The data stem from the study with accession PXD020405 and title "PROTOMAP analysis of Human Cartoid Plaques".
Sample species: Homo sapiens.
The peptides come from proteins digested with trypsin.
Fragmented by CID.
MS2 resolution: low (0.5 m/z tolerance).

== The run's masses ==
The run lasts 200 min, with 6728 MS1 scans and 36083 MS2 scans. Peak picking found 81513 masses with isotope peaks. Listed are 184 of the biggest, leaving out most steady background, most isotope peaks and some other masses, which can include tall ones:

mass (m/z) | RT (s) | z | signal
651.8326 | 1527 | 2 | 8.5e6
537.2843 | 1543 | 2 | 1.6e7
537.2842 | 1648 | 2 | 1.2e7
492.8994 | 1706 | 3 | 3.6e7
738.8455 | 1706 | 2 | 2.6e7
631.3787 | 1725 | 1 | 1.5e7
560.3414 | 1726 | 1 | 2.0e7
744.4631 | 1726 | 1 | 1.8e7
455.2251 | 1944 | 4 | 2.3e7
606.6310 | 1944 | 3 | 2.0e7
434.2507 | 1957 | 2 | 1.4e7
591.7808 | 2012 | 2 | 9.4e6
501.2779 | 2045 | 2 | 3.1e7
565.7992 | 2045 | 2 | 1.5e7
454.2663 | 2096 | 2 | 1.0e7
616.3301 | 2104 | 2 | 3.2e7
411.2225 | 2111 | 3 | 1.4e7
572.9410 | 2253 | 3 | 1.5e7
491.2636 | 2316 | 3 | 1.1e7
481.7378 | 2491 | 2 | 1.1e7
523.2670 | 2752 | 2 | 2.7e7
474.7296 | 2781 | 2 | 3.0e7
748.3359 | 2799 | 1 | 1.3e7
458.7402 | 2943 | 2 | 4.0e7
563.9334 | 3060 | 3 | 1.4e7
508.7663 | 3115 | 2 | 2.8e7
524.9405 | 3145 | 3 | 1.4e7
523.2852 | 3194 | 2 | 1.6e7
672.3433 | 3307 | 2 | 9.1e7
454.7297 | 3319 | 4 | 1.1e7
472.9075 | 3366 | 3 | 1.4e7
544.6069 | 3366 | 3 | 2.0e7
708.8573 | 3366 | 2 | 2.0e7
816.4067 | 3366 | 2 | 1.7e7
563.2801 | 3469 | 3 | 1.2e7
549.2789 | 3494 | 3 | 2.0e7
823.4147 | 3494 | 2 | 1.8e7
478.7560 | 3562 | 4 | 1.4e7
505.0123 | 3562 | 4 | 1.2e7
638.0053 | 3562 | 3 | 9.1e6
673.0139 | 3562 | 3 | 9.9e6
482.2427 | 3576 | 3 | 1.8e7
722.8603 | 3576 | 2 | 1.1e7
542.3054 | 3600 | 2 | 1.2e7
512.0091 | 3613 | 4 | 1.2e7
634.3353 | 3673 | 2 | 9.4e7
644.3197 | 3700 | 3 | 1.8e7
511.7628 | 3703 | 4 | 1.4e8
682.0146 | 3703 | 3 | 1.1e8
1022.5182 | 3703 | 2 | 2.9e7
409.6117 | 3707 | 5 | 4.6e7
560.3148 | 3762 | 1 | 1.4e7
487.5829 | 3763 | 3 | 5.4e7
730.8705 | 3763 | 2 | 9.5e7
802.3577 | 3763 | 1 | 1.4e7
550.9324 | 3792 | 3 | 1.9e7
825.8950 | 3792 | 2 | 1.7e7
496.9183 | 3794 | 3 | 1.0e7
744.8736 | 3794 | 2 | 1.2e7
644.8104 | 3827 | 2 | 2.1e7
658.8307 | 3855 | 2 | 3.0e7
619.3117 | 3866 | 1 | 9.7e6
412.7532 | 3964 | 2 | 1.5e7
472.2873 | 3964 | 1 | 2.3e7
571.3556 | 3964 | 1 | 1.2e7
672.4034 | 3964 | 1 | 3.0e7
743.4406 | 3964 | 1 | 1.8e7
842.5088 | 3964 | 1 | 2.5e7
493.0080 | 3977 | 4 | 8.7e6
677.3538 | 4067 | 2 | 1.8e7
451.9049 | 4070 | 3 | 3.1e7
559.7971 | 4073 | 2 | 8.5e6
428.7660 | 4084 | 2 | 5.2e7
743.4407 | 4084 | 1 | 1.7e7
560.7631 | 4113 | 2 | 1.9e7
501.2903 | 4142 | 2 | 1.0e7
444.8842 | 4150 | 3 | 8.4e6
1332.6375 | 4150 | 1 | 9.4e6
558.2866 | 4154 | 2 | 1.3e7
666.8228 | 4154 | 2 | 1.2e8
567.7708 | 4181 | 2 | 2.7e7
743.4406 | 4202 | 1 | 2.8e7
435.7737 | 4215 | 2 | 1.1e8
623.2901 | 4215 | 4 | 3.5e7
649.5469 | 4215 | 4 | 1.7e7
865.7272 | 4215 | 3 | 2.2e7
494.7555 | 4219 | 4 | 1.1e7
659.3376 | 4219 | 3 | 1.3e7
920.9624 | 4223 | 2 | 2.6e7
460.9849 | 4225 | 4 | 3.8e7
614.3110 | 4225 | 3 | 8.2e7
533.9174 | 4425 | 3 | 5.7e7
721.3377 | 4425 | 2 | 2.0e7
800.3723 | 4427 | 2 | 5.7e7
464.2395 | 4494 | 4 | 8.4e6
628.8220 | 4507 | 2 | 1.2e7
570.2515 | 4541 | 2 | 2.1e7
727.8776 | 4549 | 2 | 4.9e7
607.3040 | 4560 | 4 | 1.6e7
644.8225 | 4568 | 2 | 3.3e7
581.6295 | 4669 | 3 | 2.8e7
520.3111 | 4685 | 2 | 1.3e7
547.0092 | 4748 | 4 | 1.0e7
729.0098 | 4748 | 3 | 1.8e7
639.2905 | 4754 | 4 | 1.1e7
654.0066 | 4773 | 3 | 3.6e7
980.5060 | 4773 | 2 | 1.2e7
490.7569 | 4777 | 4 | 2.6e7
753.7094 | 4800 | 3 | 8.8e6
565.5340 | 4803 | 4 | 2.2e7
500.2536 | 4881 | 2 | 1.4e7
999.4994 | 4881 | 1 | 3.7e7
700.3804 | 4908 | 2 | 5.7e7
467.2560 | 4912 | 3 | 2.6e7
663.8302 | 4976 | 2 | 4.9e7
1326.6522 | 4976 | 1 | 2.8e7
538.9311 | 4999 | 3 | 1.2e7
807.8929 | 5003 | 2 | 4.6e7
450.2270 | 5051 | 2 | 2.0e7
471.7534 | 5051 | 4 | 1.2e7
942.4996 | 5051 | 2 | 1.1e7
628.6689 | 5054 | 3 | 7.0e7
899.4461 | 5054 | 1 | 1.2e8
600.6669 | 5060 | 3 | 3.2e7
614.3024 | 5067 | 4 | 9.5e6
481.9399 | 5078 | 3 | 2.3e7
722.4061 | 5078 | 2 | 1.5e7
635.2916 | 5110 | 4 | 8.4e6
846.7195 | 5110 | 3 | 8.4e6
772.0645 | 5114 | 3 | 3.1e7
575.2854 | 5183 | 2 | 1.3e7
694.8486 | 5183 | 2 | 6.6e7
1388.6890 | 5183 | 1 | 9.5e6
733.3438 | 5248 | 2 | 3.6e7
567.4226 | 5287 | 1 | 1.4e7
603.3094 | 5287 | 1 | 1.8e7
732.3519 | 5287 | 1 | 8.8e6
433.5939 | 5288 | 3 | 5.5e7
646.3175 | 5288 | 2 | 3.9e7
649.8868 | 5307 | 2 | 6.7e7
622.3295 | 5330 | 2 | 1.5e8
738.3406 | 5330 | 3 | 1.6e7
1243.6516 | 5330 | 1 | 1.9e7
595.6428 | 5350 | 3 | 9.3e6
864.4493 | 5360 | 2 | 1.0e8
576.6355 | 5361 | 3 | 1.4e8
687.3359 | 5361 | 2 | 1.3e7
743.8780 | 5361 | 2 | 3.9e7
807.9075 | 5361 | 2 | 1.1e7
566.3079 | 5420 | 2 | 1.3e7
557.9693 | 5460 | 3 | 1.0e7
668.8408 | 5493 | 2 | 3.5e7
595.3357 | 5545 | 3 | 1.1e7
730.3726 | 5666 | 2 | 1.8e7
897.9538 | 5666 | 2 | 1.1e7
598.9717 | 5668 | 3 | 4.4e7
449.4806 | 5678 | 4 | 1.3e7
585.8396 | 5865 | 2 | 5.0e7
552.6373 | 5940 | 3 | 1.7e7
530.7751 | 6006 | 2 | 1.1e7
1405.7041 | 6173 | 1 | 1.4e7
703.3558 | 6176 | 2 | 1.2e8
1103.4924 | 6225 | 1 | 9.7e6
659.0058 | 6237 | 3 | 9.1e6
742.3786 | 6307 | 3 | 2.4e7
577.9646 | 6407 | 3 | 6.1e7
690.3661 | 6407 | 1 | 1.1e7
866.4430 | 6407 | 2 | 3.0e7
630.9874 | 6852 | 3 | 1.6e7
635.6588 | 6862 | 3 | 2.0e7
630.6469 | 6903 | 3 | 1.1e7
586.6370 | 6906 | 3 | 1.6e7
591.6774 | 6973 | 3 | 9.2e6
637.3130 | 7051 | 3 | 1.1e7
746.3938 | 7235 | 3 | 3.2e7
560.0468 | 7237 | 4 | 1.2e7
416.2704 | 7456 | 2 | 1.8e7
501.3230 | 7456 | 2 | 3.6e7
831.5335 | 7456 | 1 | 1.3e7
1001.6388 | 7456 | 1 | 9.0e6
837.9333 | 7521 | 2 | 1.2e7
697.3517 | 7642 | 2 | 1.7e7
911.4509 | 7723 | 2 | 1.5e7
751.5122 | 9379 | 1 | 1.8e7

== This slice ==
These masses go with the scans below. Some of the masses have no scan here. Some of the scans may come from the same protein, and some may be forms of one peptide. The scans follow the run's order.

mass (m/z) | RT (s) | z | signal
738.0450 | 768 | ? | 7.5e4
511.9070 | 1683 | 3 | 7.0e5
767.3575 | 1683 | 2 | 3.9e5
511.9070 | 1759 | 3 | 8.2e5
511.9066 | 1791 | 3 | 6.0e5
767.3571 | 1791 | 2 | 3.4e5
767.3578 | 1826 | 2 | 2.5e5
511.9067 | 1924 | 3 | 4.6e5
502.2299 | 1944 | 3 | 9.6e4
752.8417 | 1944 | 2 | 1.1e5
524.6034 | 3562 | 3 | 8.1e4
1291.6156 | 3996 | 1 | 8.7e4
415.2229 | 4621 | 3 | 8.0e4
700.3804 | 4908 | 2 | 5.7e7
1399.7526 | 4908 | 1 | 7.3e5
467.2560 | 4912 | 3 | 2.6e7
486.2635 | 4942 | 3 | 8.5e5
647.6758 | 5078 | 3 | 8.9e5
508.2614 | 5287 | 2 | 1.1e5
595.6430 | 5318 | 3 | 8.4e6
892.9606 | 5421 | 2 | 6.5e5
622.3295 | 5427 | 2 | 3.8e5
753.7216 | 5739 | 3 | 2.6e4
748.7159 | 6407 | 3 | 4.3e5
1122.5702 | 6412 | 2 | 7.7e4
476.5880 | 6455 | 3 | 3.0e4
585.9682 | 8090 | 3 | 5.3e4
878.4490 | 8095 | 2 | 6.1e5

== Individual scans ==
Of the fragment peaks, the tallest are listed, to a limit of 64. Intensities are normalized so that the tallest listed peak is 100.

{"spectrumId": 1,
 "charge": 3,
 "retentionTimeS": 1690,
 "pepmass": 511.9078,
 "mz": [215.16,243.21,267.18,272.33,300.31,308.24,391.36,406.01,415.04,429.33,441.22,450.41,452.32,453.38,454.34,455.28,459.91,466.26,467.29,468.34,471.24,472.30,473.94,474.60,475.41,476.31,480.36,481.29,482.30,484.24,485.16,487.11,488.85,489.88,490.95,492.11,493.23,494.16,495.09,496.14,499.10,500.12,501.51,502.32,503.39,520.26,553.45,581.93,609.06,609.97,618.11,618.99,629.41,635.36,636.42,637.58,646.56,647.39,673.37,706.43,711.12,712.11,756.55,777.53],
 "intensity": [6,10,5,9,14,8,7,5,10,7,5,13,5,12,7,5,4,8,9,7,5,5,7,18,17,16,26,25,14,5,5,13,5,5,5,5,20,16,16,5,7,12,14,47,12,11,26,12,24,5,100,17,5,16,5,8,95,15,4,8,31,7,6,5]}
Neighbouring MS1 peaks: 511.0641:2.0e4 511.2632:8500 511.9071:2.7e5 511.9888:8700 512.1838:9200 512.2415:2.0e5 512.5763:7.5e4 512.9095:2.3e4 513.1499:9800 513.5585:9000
Assigned peaks:
520.26  y4
635.36  y5 +D
706.43  y6 +A
453.38  y8²⁺ +KA
553.45  y10²⁺ +AE
646.56  y11²⁺ +E(+57.02)
711.12  y12²⁺ +E
243.21  b2 +LE
429.33  b3 +E(+57.02)
500.12  b4 +A
629.41  b5 +E
415.04  b7²⁺ +KA
450.41  b8²⁺ +A
502.32  y4-H2O
503.39  y4-H2O isotope
636.42  y5 isotope
Top candidate: LEE(+57.02)AEKAADESER
Probability correct: 0.40
Other contenders: LE(+57.02)EAEKAADESER, probability 0.25; (+57.02)-LEEAEKAADESER, probability 0.05; other, probability 0.30
Same sequence; the site is what is uncertain.
Source protein: Tropomyosin beta chain (TPM2, P07951) (or a close relative), if the peptide is right

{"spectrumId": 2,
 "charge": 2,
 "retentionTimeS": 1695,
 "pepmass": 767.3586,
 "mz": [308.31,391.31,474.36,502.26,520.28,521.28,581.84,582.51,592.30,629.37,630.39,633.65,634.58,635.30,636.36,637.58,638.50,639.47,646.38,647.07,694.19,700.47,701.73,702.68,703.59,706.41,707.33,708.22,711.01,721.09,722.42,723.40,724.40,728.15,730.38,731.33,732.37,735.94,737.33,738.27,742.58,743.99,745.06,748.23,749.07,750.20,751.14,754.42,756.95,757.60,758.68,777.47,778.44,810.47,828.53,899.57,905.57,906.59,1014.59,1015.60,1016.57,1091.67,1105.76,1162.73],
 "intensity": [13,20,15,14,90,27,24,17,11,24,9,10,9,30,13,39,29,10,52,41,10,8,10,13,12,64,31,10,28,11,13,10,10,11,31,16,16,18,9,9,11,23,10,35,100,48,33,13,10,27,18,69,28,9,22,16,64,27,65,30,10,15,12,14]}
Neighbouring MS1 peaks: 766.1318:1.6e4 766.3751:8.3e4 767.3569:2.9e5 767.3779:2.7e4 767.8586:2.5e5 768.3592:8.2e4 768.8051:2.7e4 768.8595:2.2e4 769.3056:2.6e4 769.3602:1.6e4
Assigned peaks:
391.31  y3 +SER
520.28  y4 +E
635.30  y5 +D
706.41  y6 +A
777.47  y7 +A
905.57  y8 +K
1091.67  y9 +E(+57.02)
1162.73  y10 +A
581.84  y10²⁺
646.38  y11²⁺ +E
711.01  y12²⁺ +E
629.37  b5
757.60  b6 +K
828.53  b7 +A
899.57  b8 +A
1014.59  b9 +D
810.47  b7-H2O
521.28  y4 isotope
630.39  b5 isotope
636.36  y5 isotope
707.33  y6 isotope
778.44  y7 isotope
906.59  y8 isotope
1015.60  b9 isotope
Top candidate: LEEAE(+57.02)KAADESER
Probability correct: 0.70
Other contenders: other, probability 0.30
Source protein: Tropomyosin beta chain (TPM2, P07951) (or a close relative), if the peptide is right

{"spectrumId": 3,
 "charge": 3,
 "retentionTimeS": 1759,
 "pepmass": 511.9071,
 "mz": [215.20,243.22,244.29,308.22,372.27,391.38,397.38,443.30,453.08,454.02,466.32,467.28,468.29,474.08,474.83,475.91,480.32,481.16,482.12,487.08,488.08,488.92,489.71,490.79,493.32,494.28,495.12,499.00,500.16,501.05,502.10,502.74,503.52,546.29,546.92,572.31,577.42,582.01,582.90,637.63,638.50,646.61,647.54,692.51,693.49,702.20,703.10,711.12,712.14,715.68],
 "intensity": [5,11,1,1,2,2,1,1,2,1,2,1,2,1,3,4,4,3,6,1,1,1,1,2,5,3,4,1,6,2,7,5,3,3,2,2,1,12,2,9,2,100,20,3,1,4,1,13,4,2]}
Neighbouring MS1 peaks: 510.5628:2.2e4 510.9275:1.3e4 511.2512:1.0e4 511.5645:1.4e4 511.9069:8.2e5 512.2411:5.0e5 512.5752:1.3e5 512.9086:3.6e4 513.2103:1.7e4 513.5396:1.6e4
Assigned peaks:
391.38  y3 +SER
692.51  y5 +DE(+57.02)
546.29  y9²⁺
582.01  y10²⁺ +A
646.61  y11²⁺ +E
711.12  y12²⁺ +E
243.22  b2 +LE
372.27  b3 +E
637.63  y11-H2O²⁺
215.20  a2
693.49  y5 isotope
Top candidate: LEEAEKAADE(+57.02)SER
Probability correct: 0.30
Other contenders: LEEAEKAAD(+57.02)ESER, probability 0.25; LEEAEKAADESE(+57.02)R, probability 0.05; LEEAE(+57.02)KAADESER, probability 0.05; other, probability 0.35
Same sequence; the site is what is uncertain.
Source protein: Tropomyosin beta chain (TPM2, P07951) (or a close relative), if the peptide is right

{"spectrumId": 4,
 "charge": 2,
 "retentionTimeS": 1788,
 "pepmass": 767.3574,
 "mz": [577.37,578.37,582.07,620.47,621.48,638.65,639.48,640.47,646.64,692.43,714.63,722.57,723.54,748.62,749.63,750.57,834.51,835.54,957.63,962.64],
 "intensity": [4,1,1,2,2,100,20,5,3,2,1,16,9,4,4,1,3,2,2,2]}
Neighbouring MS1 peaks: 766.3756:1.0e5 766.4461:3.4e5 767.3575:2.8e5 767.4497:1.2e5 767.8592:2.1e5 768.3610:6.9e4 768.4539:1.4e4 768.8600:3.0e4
Assigned peaks:
577.37  y4
692.43  y5 +D
834.51  y7 +AA
962.64  y8 +K
646.64  y11²⁺ +EAE
957.63  b9
578.37  y4 isotope
835.54  y7 isotope
Top candidate: LEEAEKAADE(+57.02)SER
Probability correct: 0.20
Other contenders: LEEAEKAADESE(+57.02)R, probability 0.20; other, probability 0.60
Same sequence; the site is what is uncertain.
Source protein: Tropomyosin beta chain (TPM2, P07951) (or a close relative), if the peptide is right

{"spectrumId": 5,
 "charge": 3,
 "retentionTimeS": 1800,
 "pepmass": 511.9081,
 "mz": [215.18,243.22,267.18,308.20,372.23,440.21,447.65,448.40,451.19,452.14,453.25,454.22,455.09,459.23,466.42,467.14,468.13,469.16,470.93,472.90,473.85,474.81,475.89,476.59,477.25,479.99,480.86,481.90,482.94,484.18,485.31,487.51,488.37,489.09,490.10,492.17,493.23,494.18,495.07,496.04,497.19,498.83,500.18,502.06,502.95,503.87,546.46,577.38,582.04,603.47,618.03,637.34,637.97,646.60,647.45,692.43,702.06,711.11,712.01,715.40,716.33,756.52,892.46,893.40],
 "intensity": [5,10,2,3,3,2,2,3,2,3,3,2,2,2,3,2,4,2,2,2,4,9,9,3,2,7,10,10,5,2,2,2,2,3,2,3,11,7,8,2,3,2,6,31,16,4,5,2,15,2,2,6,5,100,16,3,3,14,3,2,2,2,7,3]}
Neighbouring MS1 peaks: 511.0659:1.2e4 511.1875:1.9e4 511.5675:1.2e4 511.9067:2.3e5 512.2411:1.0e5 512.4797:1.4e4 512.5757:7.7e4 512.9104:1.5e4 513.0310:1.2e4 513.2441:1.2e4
Assigned peaks:
692.43  y5
481.90  y8²⁺ +KAA
546.46  y9²⁺ +E
582.04  y10²⁺ +A
646.60  y11²⁺ +E
711.11  y12²⁺ +E
243.22  b2 +LE
372.23  b3 +E
215.18  a2
Top candidate: LEEAEKAADESE(+57.02)R
Probability correct: 0.50
Other contenders: LEEAEKAADE(+57.02)SER, probability 0.15; LEEAEKAAD(+57.02)ESER, probability 0.05; other, probability 0.30
Same sequence; the site is what is uncertain.
Source protein: Tropomyosin beta chain (TPM2, P07951) (or a close relative), if the peptide is right

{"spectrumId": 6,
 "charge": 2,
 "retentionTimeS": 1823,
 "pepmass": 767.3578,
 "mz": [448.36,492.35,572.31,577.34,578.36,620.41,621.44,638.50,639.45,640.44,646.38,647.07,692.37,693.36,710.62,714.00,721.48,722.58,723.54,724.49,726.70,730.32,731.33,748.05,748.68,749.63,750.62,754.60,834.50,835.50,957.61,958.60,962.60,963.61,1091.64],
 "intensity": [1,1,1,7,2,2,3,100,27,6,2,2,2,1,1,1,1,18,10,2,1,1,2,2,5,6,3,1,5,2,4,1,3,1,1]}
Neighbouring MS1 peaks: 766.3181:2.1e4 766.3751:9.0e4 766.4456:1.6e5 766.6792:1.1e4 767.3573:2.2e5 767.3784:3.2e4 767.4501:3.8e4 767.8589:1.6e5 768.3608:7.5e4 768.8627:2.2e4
Assigned peaks:
448.36  y3 +SE(+57.02)R
577.34  y4 +E
692.37  y5 +D
834.50  y7 +AA
962.60  y8 +K
646.38  y11²⁺ +EAE
957.61  b9
578.36  y4 isotope
693.36  y5 isotope
835.50  y7 isotope
958.60  b9 isotope
963.61  y8 isotope
Top candidate: LEEAEKAADESE(+57.02)R
Probability correct: 0.30
Other contenders: LEEAEKAADE(+57.02)SER, probability 0.10; other, probability 0.60
Same sequence; the site is what is uncertain.
Source protein: Tropomyosin beta chain (TPM2, P07951) (or a close relative), if the peptide is right

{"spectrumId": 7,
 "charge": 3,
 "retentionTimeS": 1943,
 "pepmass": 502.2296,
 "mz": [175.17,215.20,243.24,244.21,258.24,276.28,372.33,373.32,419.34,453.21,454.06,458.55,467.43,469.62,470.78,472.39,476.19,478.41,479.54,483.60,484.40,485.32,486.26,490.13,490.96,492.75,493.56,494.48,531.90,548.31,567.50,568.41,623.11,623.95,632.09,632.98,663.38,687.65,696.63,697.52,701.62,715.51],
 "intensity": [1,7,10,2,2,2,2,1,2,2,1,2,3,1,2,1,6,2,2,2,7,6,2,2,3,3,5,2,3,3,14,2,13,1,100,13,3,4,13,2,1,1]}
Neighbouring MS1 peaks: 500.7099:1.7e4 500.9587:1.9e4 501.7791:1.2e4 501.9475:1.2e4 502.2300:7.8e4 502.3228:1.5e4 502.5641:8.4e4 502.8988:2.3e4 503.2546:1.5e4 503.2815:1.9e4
Assigned peaks:
548.31  y4
663.38  y5 +D
467.43  y8²⁺ +KAA
531.90  y9²⁺ +E
567.50  y10²⁺ +A
632.09  y11²⁺ +E
696.63  y12²⁺ +E
243.24  b2 +LE
479.54  b9²⁺
623.11  y11-H2O²⁺
215.20  a2
Top candidate: LEEAEKAADES(+27.99)ER
Probability correct: 0.85
Other contenders: other, probability 0.15
Source protein: Tropomyosin beta chain (TPM2, P07951) (or a close relative)

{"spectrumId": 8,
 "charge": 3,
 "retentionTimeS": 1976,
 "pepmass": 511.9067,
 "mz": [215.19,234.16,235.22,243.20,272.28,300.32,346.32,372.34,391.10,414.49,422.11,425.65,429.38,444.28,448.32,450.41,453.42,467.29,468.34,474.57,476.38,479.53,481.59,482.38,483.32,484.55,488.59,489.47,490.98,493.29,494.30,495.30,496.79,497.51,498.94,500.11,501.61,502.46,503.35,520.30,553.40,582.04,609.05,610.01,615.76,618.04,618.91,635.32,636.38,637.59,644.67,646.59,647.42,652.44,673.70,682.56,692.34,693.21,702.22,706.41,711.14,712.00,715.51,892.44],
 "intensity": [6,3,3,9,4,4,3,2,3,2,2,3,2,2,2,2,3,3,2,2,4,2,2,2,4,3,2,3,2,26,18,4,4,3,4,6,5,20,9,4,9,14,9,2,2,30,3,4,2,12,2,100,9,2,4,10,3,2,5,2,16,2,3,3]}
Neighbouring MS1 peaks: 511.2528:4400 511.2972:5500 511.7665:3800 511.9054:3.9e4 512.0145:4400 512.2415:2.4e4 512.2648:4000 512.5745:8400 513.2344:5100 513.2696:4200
Assigned peaks: none made
Top candidate: none found

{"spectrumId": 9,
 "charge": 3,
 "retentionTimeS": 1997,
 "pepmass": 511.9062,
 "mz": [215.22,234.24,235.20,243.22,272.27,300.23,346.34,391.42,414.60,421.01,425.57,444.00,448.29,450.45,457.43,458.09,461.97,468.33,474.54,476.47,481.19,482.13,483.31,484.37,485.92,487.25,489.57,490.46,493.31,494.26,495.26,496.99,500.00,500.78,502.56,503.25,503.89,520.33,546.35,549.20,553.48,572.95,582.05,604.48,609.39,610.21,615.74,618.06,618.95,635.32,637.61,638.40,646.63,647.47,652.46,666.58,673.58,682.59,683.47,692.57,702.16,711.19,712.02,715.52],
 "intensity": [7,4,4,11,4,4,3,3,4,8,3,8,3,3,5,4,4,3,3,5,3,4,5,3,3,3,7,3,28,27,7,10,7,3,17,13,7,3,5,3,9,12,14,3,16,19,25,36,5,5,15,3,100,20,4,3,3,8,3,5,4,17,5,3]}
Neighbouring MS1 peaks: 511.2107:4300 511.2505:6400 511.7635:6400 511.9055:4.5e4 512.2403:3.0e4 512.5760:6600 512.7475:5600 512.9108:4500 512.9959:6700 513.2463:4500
Assigned peaks:
520.33  y4
635.32  y5 +D
553.48  y10²⁺
618.06  y11²⁺ +E
711.19  y12²⁺ +E(+57.02)
300.23  b2 +LE(+57.02)
615.74  b11²⁺
503.25  y4-NH3
Top candidate: LE(+57.02)EAEKAADESER
Probability correct: 0.20
Other contenders: LEE(+57.02)AEKAADESER, probability 0.15; LEEAE(+57.02)KAADESER, probability 0.15; (+57.02)-LEEAEKAADESER, probability 0.10; other, probability 0.40
Same sequence; the site is what is uncertain.
Source protein: Tropomyosin beta chain (TPM2, P07951) (or a close relative), if the peptide is right

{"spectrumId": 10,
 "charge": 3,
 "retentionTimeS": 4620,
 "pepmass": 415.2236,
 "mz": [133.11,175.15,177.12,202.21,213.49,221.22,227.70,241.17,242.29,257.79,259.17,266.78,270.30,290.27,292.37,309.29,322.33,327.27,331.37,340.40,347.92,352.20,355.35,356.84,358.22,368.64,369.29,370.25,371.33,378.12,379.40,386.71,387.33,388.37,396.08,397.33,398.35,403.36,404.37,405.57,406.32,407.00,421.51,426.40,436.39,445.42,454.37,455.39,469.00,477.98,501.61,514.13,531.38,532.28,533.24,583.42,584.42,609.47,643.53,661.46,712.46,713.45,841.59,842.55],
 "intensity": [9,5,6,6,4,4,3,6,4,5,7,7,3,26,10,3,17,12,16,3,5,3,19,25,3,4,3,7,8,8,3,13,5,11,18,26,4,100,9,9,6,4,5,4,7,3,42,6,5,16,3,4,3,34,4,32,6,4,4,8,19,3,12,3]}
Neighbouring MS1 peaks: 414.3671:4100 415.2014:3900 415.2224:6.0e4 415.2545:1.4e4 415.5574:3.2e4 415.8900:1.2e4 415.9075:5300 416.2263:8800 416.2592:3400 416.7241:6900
Assigned peaks:
175.15  y1 +R
290.27  y2 +D
403.36  y3 +L
532.28  y4 +E
661.46  y5 +E
331.37  y5²⁺
396.08  y6²⁺ +E
445.42  y7²⁺ +V
355.35  b3 +IQL
454.37  b4 +V
583.42  b5 +E
292.37  b5²⁺
712.46  b6 +E
356.84  b6²⁺
841.59  b7 +E
477.98  b8²⁺ +L
322.33  y5-H2O²⁺
327.27  a3
404.37  y3 isotope
455.39  b4 isotope
533.24  y4 isotope
584.42  b5 isotope
713.45  b6 isotope
842.55  b7 isotope
Top candidate: IQLVEEELDR
Probability correct: 0.99
Source protein: Tropomyosin beta chain (TPM2, P07951) (or a close relative)

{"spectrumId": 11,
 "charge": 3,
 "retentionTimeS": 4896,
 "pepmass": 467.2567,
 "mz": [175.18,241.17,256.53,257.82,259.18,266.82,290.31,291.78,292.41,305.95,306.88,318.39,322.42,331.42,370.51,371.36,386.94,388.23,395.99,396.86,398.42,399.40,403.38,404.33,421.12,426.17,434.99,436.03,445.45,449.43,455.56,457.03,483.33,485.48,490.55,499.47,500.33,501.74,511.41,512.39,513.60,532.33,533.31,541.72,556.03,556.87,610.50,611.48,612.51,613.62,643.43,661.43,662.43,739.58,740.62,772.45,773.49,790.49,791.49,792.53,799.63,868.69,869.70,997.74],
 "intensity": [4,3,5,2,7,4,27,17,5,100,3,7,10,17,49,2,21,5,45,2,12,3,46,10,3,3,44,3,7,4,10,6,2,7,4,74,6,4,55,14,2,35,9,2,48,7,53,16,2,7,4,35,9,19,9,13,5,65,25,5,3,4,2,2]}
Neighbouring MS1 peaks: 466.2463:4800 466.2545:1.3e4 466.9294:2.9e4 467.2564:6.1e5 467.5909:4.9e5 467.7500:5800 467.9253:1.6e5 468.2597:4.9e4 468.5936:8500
Compared with scan 10, this peptide measures about 156.10 Da heavier. The peaks in common include scan 10's y1, y2, y3, y4, y5, y5²⁺, y6²⁺ and y7²⁺. Shifted by that mass, divided by the ion's charge: that scan's b3 to 511.41 (b4 here), b4 to 610.50 (b5 here), b5 to 739.58 (b6 here), b5²⁺ to 370.51 (b6²⁺ here), b6 to 868.69 (b7 here).
Assigned peaks:
175.18  y1 +R
290.31  y2 +D
403.38  y3 +L
532.33  y4 +E
266.82  y4²⁺
661.43  y5 +E
331.42  y5²⁺
790.49  y6 +E
395.99  y6²⁺
445.45  y7²⁺ +V
398.42  b3 +RIQ
511.41  b4 +L
610.50  b5 +V
305.95  b5²⁺
739.58  b6 +E
370.51  b6²⁺
868.69  b7 +E
434.99  b7²⁺
997.74  b8 +E
499.47  b8²⁺
556.03  b9²⁺ +L
643.43  y5-H2O
322.42  y5-H2O²⁺
772.45  y6-H2O
386.94  y6-H2O²⁺
399.40  b3 isotope
404.33  y3 isotope
512.39  b4 isotope
533.31  y4 isotope
611.48  b5 isotope
662.43  y5 isotope
740.62  b6 isotope
791.49  y6 isotope
869.70  b7 isotope
Top candidate: RIQLVEEELDR
Probability correct: 0.99
Source protein: Tropomyosin beta chain (TPM2, P07951) (or a close relative)

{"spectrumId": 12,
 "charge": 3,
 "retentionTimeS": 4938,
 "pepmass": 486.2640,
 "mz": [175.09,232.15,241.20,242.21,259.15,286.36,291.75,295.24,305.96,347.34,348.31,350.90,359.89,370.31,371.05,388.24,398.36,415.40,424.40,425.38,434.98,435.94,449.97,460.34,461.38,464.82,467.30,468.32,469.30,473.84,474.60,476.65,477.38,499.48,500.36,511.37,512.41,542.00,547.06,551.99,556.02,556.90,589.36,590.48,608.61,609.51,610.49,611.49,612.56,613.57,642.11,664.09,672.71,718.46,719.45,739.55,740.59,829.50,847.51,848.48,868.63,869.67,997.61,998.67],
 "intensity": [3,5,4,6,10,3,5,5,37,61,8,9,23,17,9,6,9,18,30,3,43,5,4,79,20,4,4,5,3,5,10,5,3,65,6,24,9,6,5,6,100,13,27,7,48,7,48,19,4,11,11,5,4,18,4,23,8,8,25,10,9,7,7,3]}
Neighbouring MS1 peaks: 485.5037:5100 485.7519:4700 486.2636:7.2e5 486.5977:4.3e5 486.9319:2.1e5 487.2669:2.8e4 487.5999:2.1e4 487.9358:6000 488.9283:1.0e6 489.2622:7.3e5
Relative to scan 11, this peptide measures about 57.02 Da heavier. The peaks in common include scan 11's b5²⁺, b6, b7, b7²⁺, b8, b8²⁺, b9²⁺ and y1. Shifted by that mass, divided by the ion's charge: scan 11's y2 to 347.34, y3 to 460.34, y4 to 589.36, y4²⁺ to 295.24, y5 to 718.46.
Assigned peaks:
175.09  y1 +R
347.34  y2 +D(+57.02)
460.34  y3 +L
589.36  y4 +E
295.24  y4²⁺
718.46  y5 +E
359.89  y5²⁺
847.51  y6 +E
424.40  y6²⁺
473.84  y7²⁺ +V
398.36  b3 +RIQ
511.37  b4 +L
610.49  b5 +V
305.96  b5²⁺
739.55  b6 +E
868.63  b7 +E
434.98  b7²⁺
997.61  b8 +E
499.48  b8²⁺
556.02  b9²⁺ +L
350.90  y5-H2O²⁺
415.40  y6-H2O²⁺
464.82  y7-H2O²⁺
242.21  a2
370.31  a3 or b6²⁺
642.11  b10²⁺ or y10-H2O²⁺
461.38  y3 isotope
512.41  b4 isotope
590.48  y4 isotope
611.49  b5 isotope
719.45  y5 isotope
740.59  b6 isotope
848.48  y6 isotope
998.67  b8 isotope
Top candidate: RIQLVEEELD(+57.02)R
Probability correct: 0.70
Other contenders: other, probability 0.30
Source protein: Tropomyosin beta chain (TPM2, P07951) (or a close relative), if the peptide is right

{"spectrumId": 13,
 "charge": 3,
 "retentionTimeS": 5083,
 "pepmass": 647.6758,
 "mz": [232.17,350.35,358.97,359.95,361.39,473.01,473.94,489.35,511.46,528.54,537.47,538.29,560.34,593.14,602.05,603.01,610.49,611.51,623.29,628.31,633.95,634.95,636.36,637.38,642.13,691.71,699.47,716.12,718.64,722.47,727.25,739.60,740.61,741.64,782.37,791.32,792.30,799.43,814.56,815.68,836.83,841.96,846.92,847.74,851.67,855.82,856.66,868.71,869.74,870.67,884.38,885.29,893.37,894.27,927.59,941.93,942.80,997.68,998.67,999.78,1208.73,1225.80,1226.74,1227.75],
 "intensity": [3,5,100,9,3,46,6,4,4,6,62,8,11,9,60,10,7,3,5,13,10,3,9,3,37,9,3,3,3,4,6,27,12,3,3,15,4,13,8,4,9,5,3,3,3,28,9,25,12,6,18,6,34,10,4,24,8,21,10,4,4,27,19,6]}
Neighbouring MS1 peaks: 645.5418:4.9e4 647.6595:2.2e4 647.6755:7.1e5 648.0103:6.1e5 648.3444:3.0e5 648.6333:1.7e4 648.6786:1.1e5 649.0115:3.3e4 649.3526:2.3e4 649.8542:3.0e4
Assigned peaks: none made
Top candidate: no confident match

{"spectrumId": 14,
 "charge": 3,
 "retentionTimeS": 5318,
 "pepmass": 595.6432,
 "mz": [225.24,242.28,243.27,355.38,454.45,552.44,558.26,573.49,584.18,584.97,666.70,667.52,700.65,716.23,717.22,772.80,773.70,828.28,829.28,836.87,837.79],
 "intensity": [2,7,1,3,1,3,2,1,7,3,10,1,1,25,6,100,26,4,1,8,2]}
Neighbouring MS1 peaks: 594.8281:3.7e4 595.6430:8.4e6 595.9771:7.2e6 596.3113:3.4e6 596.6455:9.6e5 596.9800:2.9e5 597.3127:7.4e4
Assigned peaks:
666.70  y10²⁺
716.23  y11²⁺ +V
772.80  y12²⁺ +L
836.87  y13²⁺ +Q
242.28  b2 +IQ
355.38  b3 +L
454.45  b4 +V
Top candidate: IQLVE(+57.02)EELDRAQER
Probability correct: 0.25
Other contenders: IQLVEEELD(+57.02)RAQER, probability 0.05; other, probability 0.70
Same sequence; the site is what is uncertain.
Source protein: Tropomyosin beta chain (TPM2, P07951) (or a close relative), if the peptide is right

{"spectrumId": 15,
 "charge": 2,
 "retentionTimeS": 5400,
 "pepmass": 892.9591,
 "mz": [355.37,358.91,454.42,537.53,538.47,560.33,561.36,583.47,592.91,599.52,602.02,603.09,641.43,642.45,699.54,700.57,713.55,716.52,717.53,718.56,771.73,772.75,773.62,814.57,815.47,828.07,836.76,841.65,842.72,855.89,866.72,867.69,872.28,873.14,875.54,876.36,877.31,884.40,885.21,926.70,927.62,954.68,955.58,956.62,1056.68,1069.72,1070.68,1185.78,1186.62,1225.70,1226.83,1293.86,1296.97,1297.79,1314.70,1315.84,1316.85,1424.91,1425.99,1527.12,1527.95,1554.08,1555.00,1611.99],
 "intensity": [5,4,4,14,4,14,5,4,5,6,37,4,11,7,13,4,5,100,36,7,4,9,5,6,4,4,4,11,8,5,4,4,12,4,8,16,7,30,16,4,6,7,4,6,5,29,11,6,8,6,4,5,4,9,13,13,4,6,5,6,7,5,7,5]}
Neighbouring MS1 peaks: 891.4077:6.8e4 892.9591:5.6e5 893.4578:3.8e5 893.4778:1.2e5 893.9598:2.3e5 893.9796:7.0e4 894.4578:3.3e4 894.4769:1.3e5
Compared with scan 10, this peptide measures about 541.25 Da heavier. Recurring here: that scan's b3, b4, b5 and b7. Shifted by that mass, divided by the ion's charge: scan 10's y1 to 716.52 (y5 here), y5²⁺ to 602.02 (y9²⁺ here).
Assigned peaks:
560.33  y4
716.52  y5 +R
537.53  y8²⁺ +ELD
602.02  y9²⁺ +E
772.75  y12²⁺ +LVE
355.37  b3 +IQL
454.42  b4 +V
583.47  b5 +E
841.65  b7 +EE
954.68  b8 +L
1069.72  b9 +D
1225.70  b10 +R
1296.97  b11 +A
1424.91  b12 +Q
699.54  y5-NH3
814.57  y6-NH3
927.62  y7-NH3
1056.68  y8-NH3
1185.78  y9-NH3
1314.70  y10-NH3
884.40  precursor-H2O²⁺
561.36  y4 isotope
700.57  y5-NH3 isotope
717.53  y5 isotope
955.58  b8 isotope
1070.68  b9 isotope
1226.83  b10 isotope
1315.84  y10-NH3 isotope
1425.99  b12 isotope
Top candidate: IQLVEEELDRAQE(+57.02)R
Probability correct: 0.70
Other contenders: other, probability 0.30
Source protein: Tropomyosin beta chain (TPM2, P07951) (or a close relative), if the peptide is right

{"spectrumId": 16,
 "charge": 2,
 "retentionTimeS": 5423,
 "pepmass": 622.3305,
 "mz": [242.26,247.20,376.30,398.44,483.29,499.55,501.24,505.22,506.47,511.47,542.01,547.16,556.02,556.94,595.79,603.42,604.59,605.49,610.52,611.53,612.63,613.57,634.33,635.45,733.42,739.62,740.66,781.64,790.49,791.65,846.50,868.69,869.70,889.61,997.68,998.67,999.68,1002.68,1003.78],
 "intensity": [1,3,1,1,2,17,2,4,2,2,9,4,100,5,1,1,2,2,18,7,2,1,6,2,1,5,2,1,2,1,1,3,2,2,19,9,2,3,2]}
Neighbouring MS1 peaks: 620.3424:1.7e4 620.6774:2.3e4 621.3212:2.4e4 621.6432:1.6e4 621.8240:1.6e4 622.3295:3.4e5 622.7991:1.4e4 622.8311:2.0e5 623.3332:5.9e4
Compared with scan 11, this peptide measures about 156.10 Da lighter. The peaks in common include that scan's b5, b6, b7, b8, b8²⁺ and b9²⁺. Shifted by that mass: that scan's y3 to 247.20 (y2 here), y4 to 376.30 (y3 here), y5 to 505.22 (y4 here), y6 to 634.33 (y5 here).
Assigned peaks:
247.20  y2 +LD
376.30  y3 +E
505.22  y4 +E
634.33  y5 +E
610.52  b5
739.62  b6 +E
868.69  b7 +E
997.68  b8 +E
499.55  b8²⁺
556.02  b9²⁺ +L
611.53  b5 isotope
635.45  y5 isotope
740.66  b6 isotope
869.70  b7 isotope
998.67  b8 isotope
Top candidate: RIQLVEEELD
Probability correct: 0.99
Source protein: Tropomyosin beta chain (TPM2, P07951) (or a close relative)

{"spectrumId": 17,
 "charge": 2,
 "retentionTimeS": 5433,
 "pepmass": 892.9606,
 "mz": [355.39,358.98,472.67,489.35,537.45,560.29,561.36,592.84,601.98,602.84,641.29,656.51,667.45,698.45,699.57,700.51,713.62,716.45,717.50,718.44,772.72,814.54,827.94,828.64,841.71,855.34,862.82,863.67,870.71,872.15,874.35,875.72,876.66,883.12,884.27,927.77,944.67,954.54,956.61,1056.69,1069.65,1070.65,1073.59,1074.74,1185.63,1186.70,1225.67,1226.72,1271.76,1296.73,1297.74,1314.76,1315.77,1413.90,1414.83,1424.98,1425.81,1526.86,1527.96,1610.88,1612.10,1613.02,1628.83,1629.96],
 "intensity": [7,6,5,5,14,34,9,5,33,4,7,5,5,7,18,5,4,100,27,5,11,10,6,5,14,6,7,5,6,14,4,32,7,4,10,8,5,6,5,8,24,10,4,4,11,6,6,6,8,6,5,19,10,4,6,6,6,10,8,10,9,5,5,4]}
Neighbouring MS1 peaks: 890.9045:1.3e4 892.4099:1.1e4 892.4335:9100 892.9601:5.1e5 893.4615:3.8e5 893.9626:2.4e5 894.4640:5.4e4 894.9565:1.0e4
Compared with scan 10, this peptide measures about 541.26 Da heavier. Recurring here: scan 10's b3. Shifted by that mass, divided by the ion's charge: scan 10's y1 to 716.45 (y5 here), y3 to 944.67 (y7 here), y4 to 1073.59 (y8 here), y5²⁺ to 601.98 (y9²⁺ here).
Assigned peaks:
489.35  y3 +QE(+57.02)R
560.29  y4 +A
716.45  y5 +R
944.67  y7 +LD
1073.59  y8 +E
537.45  y8²⁺
601.98  y9²⁺ +E
772.72  y12²⁺ +LVE
355.39  b3 +IQL
954.54  b8
1069.65  b9 +D
1225.67  b10 +R
1296.73  b11 +A
1610.88  b13 +QE(+57.02)
698.45  y5-H2O
814.54  y6-NH3
1185.63  y9-NH3
1314.76  y10-NH3
1526.86  y12-NH3
884.27  precursor-H2O²⁺
561.36  y4 isotope
717.50  y5 isotope
1070.65  b9 isotope
1186.70  y9-NH3 isotope
1297.74  b11 isotope
1315.77  y10-NH3 isotope
1527.96  y12-NH3 isotope
Top candidate: IQLVEEELDRAQE(+57.02)R
Probability correct: 0.90
Source protein: Tropomyosin beta chain (TPM2, P07951) (or a close relative)

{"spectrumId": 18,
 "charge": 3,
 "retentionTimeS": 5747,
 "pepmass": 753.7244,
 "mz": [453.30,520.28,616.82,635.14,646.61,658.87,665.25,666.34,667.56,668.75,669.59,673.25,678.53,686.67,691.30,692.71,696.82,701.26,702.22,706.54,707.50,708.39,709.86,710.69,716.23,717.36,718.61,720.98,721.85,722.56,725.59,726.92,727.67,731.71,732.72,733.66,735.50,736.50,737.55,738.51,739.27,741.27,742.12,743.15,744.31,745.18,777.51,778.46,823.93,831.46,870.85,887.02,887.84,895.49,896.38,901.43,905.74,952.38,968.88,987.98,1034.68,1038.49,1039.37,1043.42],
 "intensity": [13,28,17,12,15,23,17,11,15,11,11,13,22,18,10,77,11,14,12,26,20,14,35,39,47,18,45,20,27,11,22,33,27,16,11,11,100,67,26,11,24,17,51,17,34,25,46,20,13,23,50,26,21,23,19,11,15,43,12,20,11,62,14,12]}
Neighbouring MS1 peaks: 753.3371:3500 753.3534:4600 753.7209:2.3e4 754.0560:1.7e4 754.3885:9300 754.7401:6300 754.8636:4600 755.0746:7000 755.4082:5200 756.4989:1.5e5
Assigned peaks:
520.28  y4
706.54  y6 +AD
777.51  y7 +A
905.74  y8 +K
1034.68  y9 +E
646.61  y11²⁺ +E(+57.02)A
952.38  y16²⁺
987.98  y17²⁺ +A
1038.49  y18²⁺ +T
692.71  y18³⁺
716.23  y19³⁺ +A
968.88  b9
742.12  b13²⁺
870.85  b16²⁺ +AAD
1043.42  b19²⁺ +ESE
778.46  y7 isotope
Top candidate: LATALQKLEE(+57.02)AEKAADESER
Probability correct: 0.40
Other contenders: LATALQKLEEAE(+57.02)KAADESER, probability 0.20; LATALQKLE(+57.02)EAEKAADESER, probability 0.15; other, probability 0.25
Same sequence; the site is what is uncertain.
Source protein: Tropomyosin beta chain (TPM2, P07951) (or a close relative), if the peptide is right

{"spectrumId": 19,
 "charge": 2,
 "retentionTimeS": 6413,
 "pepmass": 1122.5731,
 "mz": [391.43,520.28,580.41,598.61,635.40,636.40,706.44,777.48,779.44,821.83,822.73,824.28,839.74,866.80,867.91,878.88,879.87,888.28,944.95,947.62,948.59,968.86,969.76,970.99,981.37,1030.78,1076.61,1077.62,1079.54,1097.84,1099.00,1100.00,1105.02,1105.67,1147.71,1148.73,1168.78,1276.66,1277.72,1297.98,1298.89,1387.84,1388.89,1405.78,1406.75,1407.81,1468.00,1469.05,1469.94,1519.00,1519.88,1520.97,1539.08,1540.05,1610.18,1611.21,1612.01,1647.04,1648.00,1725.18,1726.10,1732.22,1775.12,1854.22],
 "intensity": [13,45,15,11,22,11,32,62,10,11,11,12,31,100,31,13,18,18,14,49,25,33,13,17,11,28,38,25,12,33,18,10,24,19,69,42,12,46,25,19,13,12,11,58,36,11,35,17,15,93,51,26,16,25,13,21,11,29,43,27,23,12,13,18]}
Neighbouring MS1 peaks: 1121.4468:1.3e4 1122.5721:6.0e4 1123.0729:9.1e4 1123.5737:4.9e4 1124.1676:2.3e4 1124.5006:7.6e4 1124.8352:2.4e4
Assigned peaks:
391.43  y3 +SER
520.28  y4 +E
635.40  y5 +D
706.44  y6 +A
777.48  y7 +A
947.62  y8 +K(+42.01)
1076.61  y9 +E
1147.71  y10 +A
1276.66  y11 +E
1405.78  y12 +E
1519.00  y13 +L
1647.04  y14 +K
824.28  y14²⁺
1775.12  y15 +Q
888.28  y15²⁺
944.95  y16²⁺ +L
1030.78  y18²⁺ +TA
598.61  b6
839.74  b8 +KL
968.86  b9 +E
1097.84  b10 +E
1168.78  b11 +A
1297.98  b12 +E
1468.00  b13 +K(+42.01)
1539.08  b14 +A
1610.18  b15 +A
1725.18  b16 +D
1854.22  b17 +E
1387.84  y12-H2O
580.41  b6-H2O
821.83  b8-H2O
636.40  y5 isotope
948.59  y8 isotope
969.76  b9 isotope
1077.62  y9 isotope
1099.00  b10 isotope
1148.73  y10 isotope
1277.72  y11 isotope
1298.89  b12 isotope
1388.89  y12-H2O isotope
1406.75  y12 isotope
1469.05  b13 isotope
1519.88  y13 isotope
1726.10  b16 isotope
Top candidate: LATALQKLEEAEK(+42.01)AADESER
Probability correct: 0.90
Source protein: Tropomyosin beta chain (TPM2, P07951) (or a close relative)

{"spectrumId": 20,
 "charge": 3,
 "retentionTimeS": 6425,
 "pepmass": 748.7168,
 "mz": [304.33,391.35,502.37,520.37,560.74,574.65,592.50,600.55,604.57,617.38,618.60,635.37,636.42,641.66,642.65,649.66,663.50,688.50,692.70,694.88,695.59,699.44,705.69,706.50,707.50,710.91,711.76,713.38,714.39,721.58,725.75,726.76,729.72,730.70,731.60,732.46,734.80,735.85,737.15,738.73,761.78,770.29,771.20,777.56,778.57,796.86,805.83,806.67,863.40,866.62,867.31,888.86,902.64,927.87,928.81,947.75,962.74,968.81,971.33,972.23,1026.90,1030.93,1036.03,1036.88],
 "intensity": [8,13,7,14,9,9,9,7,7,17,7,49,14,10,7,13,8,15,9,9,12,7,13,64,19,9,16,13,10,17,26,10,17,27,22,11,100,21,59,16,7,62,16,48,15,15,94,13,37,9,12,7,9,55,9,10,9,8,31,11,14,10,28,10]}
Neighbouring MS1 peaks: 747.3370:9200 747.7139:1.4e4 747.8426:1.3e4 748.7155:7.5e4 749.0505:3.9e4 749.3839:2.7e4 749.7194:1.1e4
The same neutral mass as scan 19, in a different charge state and at about the same time. Recurring here: that scan's b9, y3, y4, y5, y6, y7, y8 and y18²⁺.
Assigned peaks:
304.33  y2 +ER
391.35  y3 +S
520.37  y4 +E
635.37  y5 +D
706.50  y6 +A
777.56  y7 +A
947.75  y8 +K(+42.01)
574.65  y10²⁺ +AE
1030.93  y18²⁺
968.81  b9
649.66  b12²⁺ +EAE
734.80  b13²⁺ +K(+42.01)
770.29  b14²⁺ +A
805.83  b15²⁺ +A
863.40  b16²⁺ +D
927.87  b17²⁺ +E
971.33  b18²⁺ +S
502.37  y4-H2O
617.38  y5-H2O
688.50  y6-H2O
725.75  b13-H2O²⁺
636.42  y5 isotope
707.50  y6 isotope
778.57  y7 isotope
Top candidate: LATALQKLEEAEK(+42.01)AADESER
Probability correct: 0.85
Other contenders: other, probability 0.15
Source protein: Tropomyosin beta chain (TPM2, P07951) (or a close relative)

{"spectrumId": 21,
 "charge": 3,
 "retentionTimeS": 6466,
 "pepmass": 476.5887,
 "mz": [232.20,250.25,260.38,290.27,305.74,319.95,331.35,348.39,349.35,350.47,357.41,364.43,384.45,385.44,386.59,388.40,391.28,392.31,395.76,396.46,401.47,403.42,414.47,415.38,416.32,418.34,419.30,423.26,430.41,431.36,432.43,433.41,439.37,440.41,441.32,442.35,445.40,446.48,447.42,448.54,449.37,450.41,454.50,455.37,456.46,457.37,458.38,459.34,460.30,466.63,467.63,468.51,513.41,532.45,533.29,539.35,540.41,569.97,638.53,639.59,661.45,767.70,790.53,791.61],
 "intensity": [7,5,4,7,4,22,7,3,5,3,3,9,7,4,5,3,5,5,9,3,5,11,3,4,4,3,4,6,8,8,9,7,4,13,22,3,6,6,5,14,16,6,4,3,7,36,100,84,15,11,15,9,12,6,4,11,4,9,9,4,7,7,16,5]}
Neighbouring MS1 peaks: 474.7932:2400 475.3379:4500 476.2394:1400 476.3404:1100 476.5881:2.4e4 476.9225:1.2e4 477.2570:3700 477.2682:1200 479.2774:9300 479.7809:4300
Against scan 11, the neutral mass is about 28.00 Da heavier. Shared peaks include that scan's y2, y3, y4, y5, y6 and y6²⁺. Shifted by that mass, divided by the ion's charge: that scan's b4 to 539.35, b5 to 638.53, b5²⁺ to 319.95, b8²⁺ to 513.41, b9²⁺ to 569.97.
Assigned peaks:
290.27  y2 +DR
403.42  y3 +L
532.45  y4 +E
661.45  y5 +E
790.53  y6 +E
395.76  y6²⁺
539.35  b4
638.53  b5 +V
319.95  b5²⁺
513.41  b8²⁺ +EEE
569.97  b9²⁺ +L
540.41  b4 isotope
639.59  b5 isotope
791.61  y6 isotope
Top candidate: (+27.99)-RIQLVEEELDR
Probability correct: 0.70
Other contenders: other, probability 0.30
Source protein: Tropomyosin beta chain (TPM2, P07951) (or a close relative), if the peptide is right

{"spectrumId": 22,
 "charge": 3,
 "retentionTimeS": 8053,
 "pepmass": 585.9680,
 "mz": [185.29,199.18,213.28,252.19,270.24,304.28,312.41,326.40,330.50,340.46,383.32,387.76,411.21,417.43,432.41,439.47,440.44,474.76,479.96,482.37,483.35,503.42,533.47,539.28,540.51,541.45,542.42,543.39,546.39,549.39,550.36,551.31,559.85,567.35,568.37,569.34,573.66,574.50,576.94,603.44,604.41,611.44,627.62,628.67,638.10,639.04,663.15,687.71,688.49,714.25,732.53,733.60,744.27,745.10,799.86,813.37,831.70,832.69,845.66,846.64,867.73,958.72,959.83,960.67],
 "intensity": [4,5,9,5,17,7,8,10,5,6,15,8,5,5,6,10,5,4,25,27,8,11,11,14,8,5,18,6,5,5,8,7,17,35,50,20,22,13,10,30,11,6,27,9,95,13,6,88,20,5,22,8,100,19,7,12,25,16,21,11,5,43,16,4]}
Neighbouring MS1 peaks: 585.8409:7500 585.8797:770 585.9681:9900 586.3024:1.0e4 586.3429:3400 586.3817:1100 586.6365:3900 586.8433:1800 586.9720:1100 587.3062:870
Assigned peaks:
304.28  y2 +ER
432.41  y3 +Q
503.42  y4 +A
330.50  y5²⁺ +R
387.76  y6²⁺ +D
573.66  y9²⁺ +EEL
638.10  y10²⁺ +E
687.71  y11²⁺ +V
744.27  y12²⁺ +L
539.28  y13³⁺ +Q
270.24  b2 +(+27.99)-IQ
383.32  b3 +L
482.37  b4 +V
611.44  b5 +E
549.39  b9²⁺
627.62  b10²⁺ +R
663.15  b11²⁺ +A
483.35  b4 isotope
Top candidate: (+27.99)-IQLVEEELDRAQER
Probability correct: 0.85
Other contenders: other, probability 0.15
Source protein: Tropomyosin beta chain (TPM2, P07951) (or a close relative)

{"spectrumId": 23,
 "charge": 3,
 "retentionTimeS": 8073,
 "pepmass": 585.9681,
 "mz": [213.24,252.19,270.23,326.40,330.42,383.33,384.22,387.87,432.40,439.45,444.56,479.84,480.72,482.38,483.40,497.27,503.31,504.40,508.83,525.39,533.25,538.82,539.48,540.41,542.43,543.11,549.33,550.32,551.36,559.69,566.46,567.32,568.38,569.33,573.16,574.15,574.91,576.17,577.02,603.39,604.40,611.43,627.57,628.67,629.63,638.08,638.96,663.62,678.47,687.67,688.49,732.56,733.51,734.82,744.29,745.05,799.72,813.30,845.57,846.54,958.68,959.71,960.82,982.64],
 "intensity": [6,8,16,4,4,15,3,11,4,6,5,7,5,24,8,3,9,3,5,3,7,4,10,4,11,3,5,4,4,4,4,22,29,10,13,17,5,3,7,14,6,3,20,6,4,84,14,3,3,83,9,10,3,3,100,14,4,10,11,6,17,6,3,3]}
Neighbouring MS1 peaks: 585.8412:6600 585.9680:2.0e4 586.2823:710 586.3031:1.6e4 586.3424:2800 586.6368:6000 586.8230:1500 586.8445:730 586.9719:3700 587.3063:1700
The same precursor as scan 22 and at about the same time. The peaks in common include scan 22's b9²⁺, b10²⁺, y3, y4, y6²⁺, y10²⁺, y11²⁺ and y12²⁺.
Assigned peaks:
432.40  y3 +QER
503.31  y4 +A
387.87  y6²⁺ +DR
444.56  y7²⁺ +L
508.83  y8²⁺ +E
573.16  y9²⁺ +E
638.08  y10²⁺ +E
687.67  y11²⁺ +V
744.29  y12²⁺ +L
270.23  b2 +(+27.99)-IQ
383.33  b3 +L
482.38  b4 +V
611.43  b5 +E
982.64  b8 +EEL
549.33  b9²⁺ +D
627.57  b10²⁺ +R
384.22  b3 isotope
483.40  b4 isotope
504.40  y4 isotope
Top candidate: (+27.99)-IQLVEEELDRAQER
Probability correct: 0.90
Source protein: Tropomyosin beta chain (TPM2, P07951) (or a close relative)

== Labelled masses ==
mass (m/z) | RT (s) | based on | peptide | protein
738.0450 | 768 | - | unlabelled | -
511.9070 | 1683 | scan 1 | LEE(+57.02)AEKAADESER (only a guess) | TPM2 (or a close relative), if the peptide is right
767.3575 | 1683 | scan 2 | LEEAE(+57.02)KAADESER (uncertain) | TPM2 (or a close relative), if the peptide is right
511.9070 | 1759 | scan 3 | LEEAEKAADE(+57.02)SER (only a guess) | TPM2 (or a close relative), if the peptide is right
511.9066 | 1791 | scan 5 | LEEAEKAADESE(+57.02)R (only a guess) | TPM2 (or a close relative), if the peptide is right
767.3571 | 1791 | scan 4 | LEEAEKAADE(+57.02)SER (only a guess) | TPM2 (or a close relative), if the peptide is right
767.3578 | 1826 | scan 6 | LEEAEKAADESE(+57.02)R (only a guess) | TPM2 (or a close relative), if the peptide is right
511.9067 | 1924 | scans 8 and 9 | LE(+57.02)EAEKAADESER (only a guess) | TPM2 (or a close relative), if the peptide is right
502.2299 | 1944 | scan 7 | LEEAEKAADES(+27.99)ER | TPM2 (or a close relative)
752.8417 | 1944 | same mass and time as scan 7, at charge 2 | LEEAEKAADES(+27.99)ER | TPM2 (or a close relative)
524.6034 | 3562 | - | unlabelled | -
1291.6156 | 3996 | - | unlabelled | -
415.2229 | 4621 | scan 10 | IQLVEEELDR | TPM2 (or a close relative)
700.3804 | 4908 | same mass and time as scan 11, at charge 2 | RIQLVEEELDR | TPM2 (or a close relative)
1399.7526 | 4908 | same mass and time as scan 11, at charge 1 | RIQLVEEELDR | TPM2 (or a close relative)
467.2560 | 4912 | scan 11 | RIQLVEEELDR | TPM2 (or a close relative)
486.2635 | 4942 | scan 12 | RIQLVEEELD(+57.02)R (uncertain) | TPM2 (or a close relative), if the peptide is right
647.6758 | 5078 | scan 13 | unlabelled | -
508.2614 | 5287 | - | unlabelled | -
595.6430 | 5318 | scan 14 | IQLVE(+57.02)EELDRAQER (only a guess) | TPM2 (or a close relative), if the peptide is right
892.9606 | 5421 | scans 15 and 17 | IQLVEEELDRAQE(+57.02)R | TPM2 (or a close relative)
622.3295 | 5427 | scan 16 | RIQLVEEELD | TPM2 (or a close relative)
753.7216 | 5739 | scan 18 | LATALQKLEE(+57.02)AEKAADESER (only a guess) | TPM2 (or a close relative), if the peptide is right
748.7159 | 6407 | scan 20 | LATALQKLEEAEK(+42.01)AADESER | TPM2 (or a close relative)
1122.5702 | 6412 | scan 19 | LATALQKLEEAEK(+42.01)AADESER | TPM2 (or a close relative)
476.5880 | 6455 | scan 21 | (+27.99)-RIQLVEEELDR (uncertain) | TPM2 (or a close relative), if the peptide is right
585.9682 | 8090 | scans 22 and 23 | (+27.99)-IQLVEEELDRAQER | TPM2 (or a close relative)
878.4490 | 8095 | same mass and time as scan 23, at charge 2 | (+27.99)-IQLVEEELDRAQER | TPM2 (or a close relative)

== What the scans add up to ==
- Scans 7, 10, 11, 16, 17, 19, 20, 22 and 23: 6 peptides of Tropomyosin beta chain (TPM2, P07951). These scans cover residues 91-125 of its 284 residues. Each could also come from a close relative. Scans 1, 2, 3, 4, 5, 6, 9, 12, 14, 15, 18 and 21 may belong here too.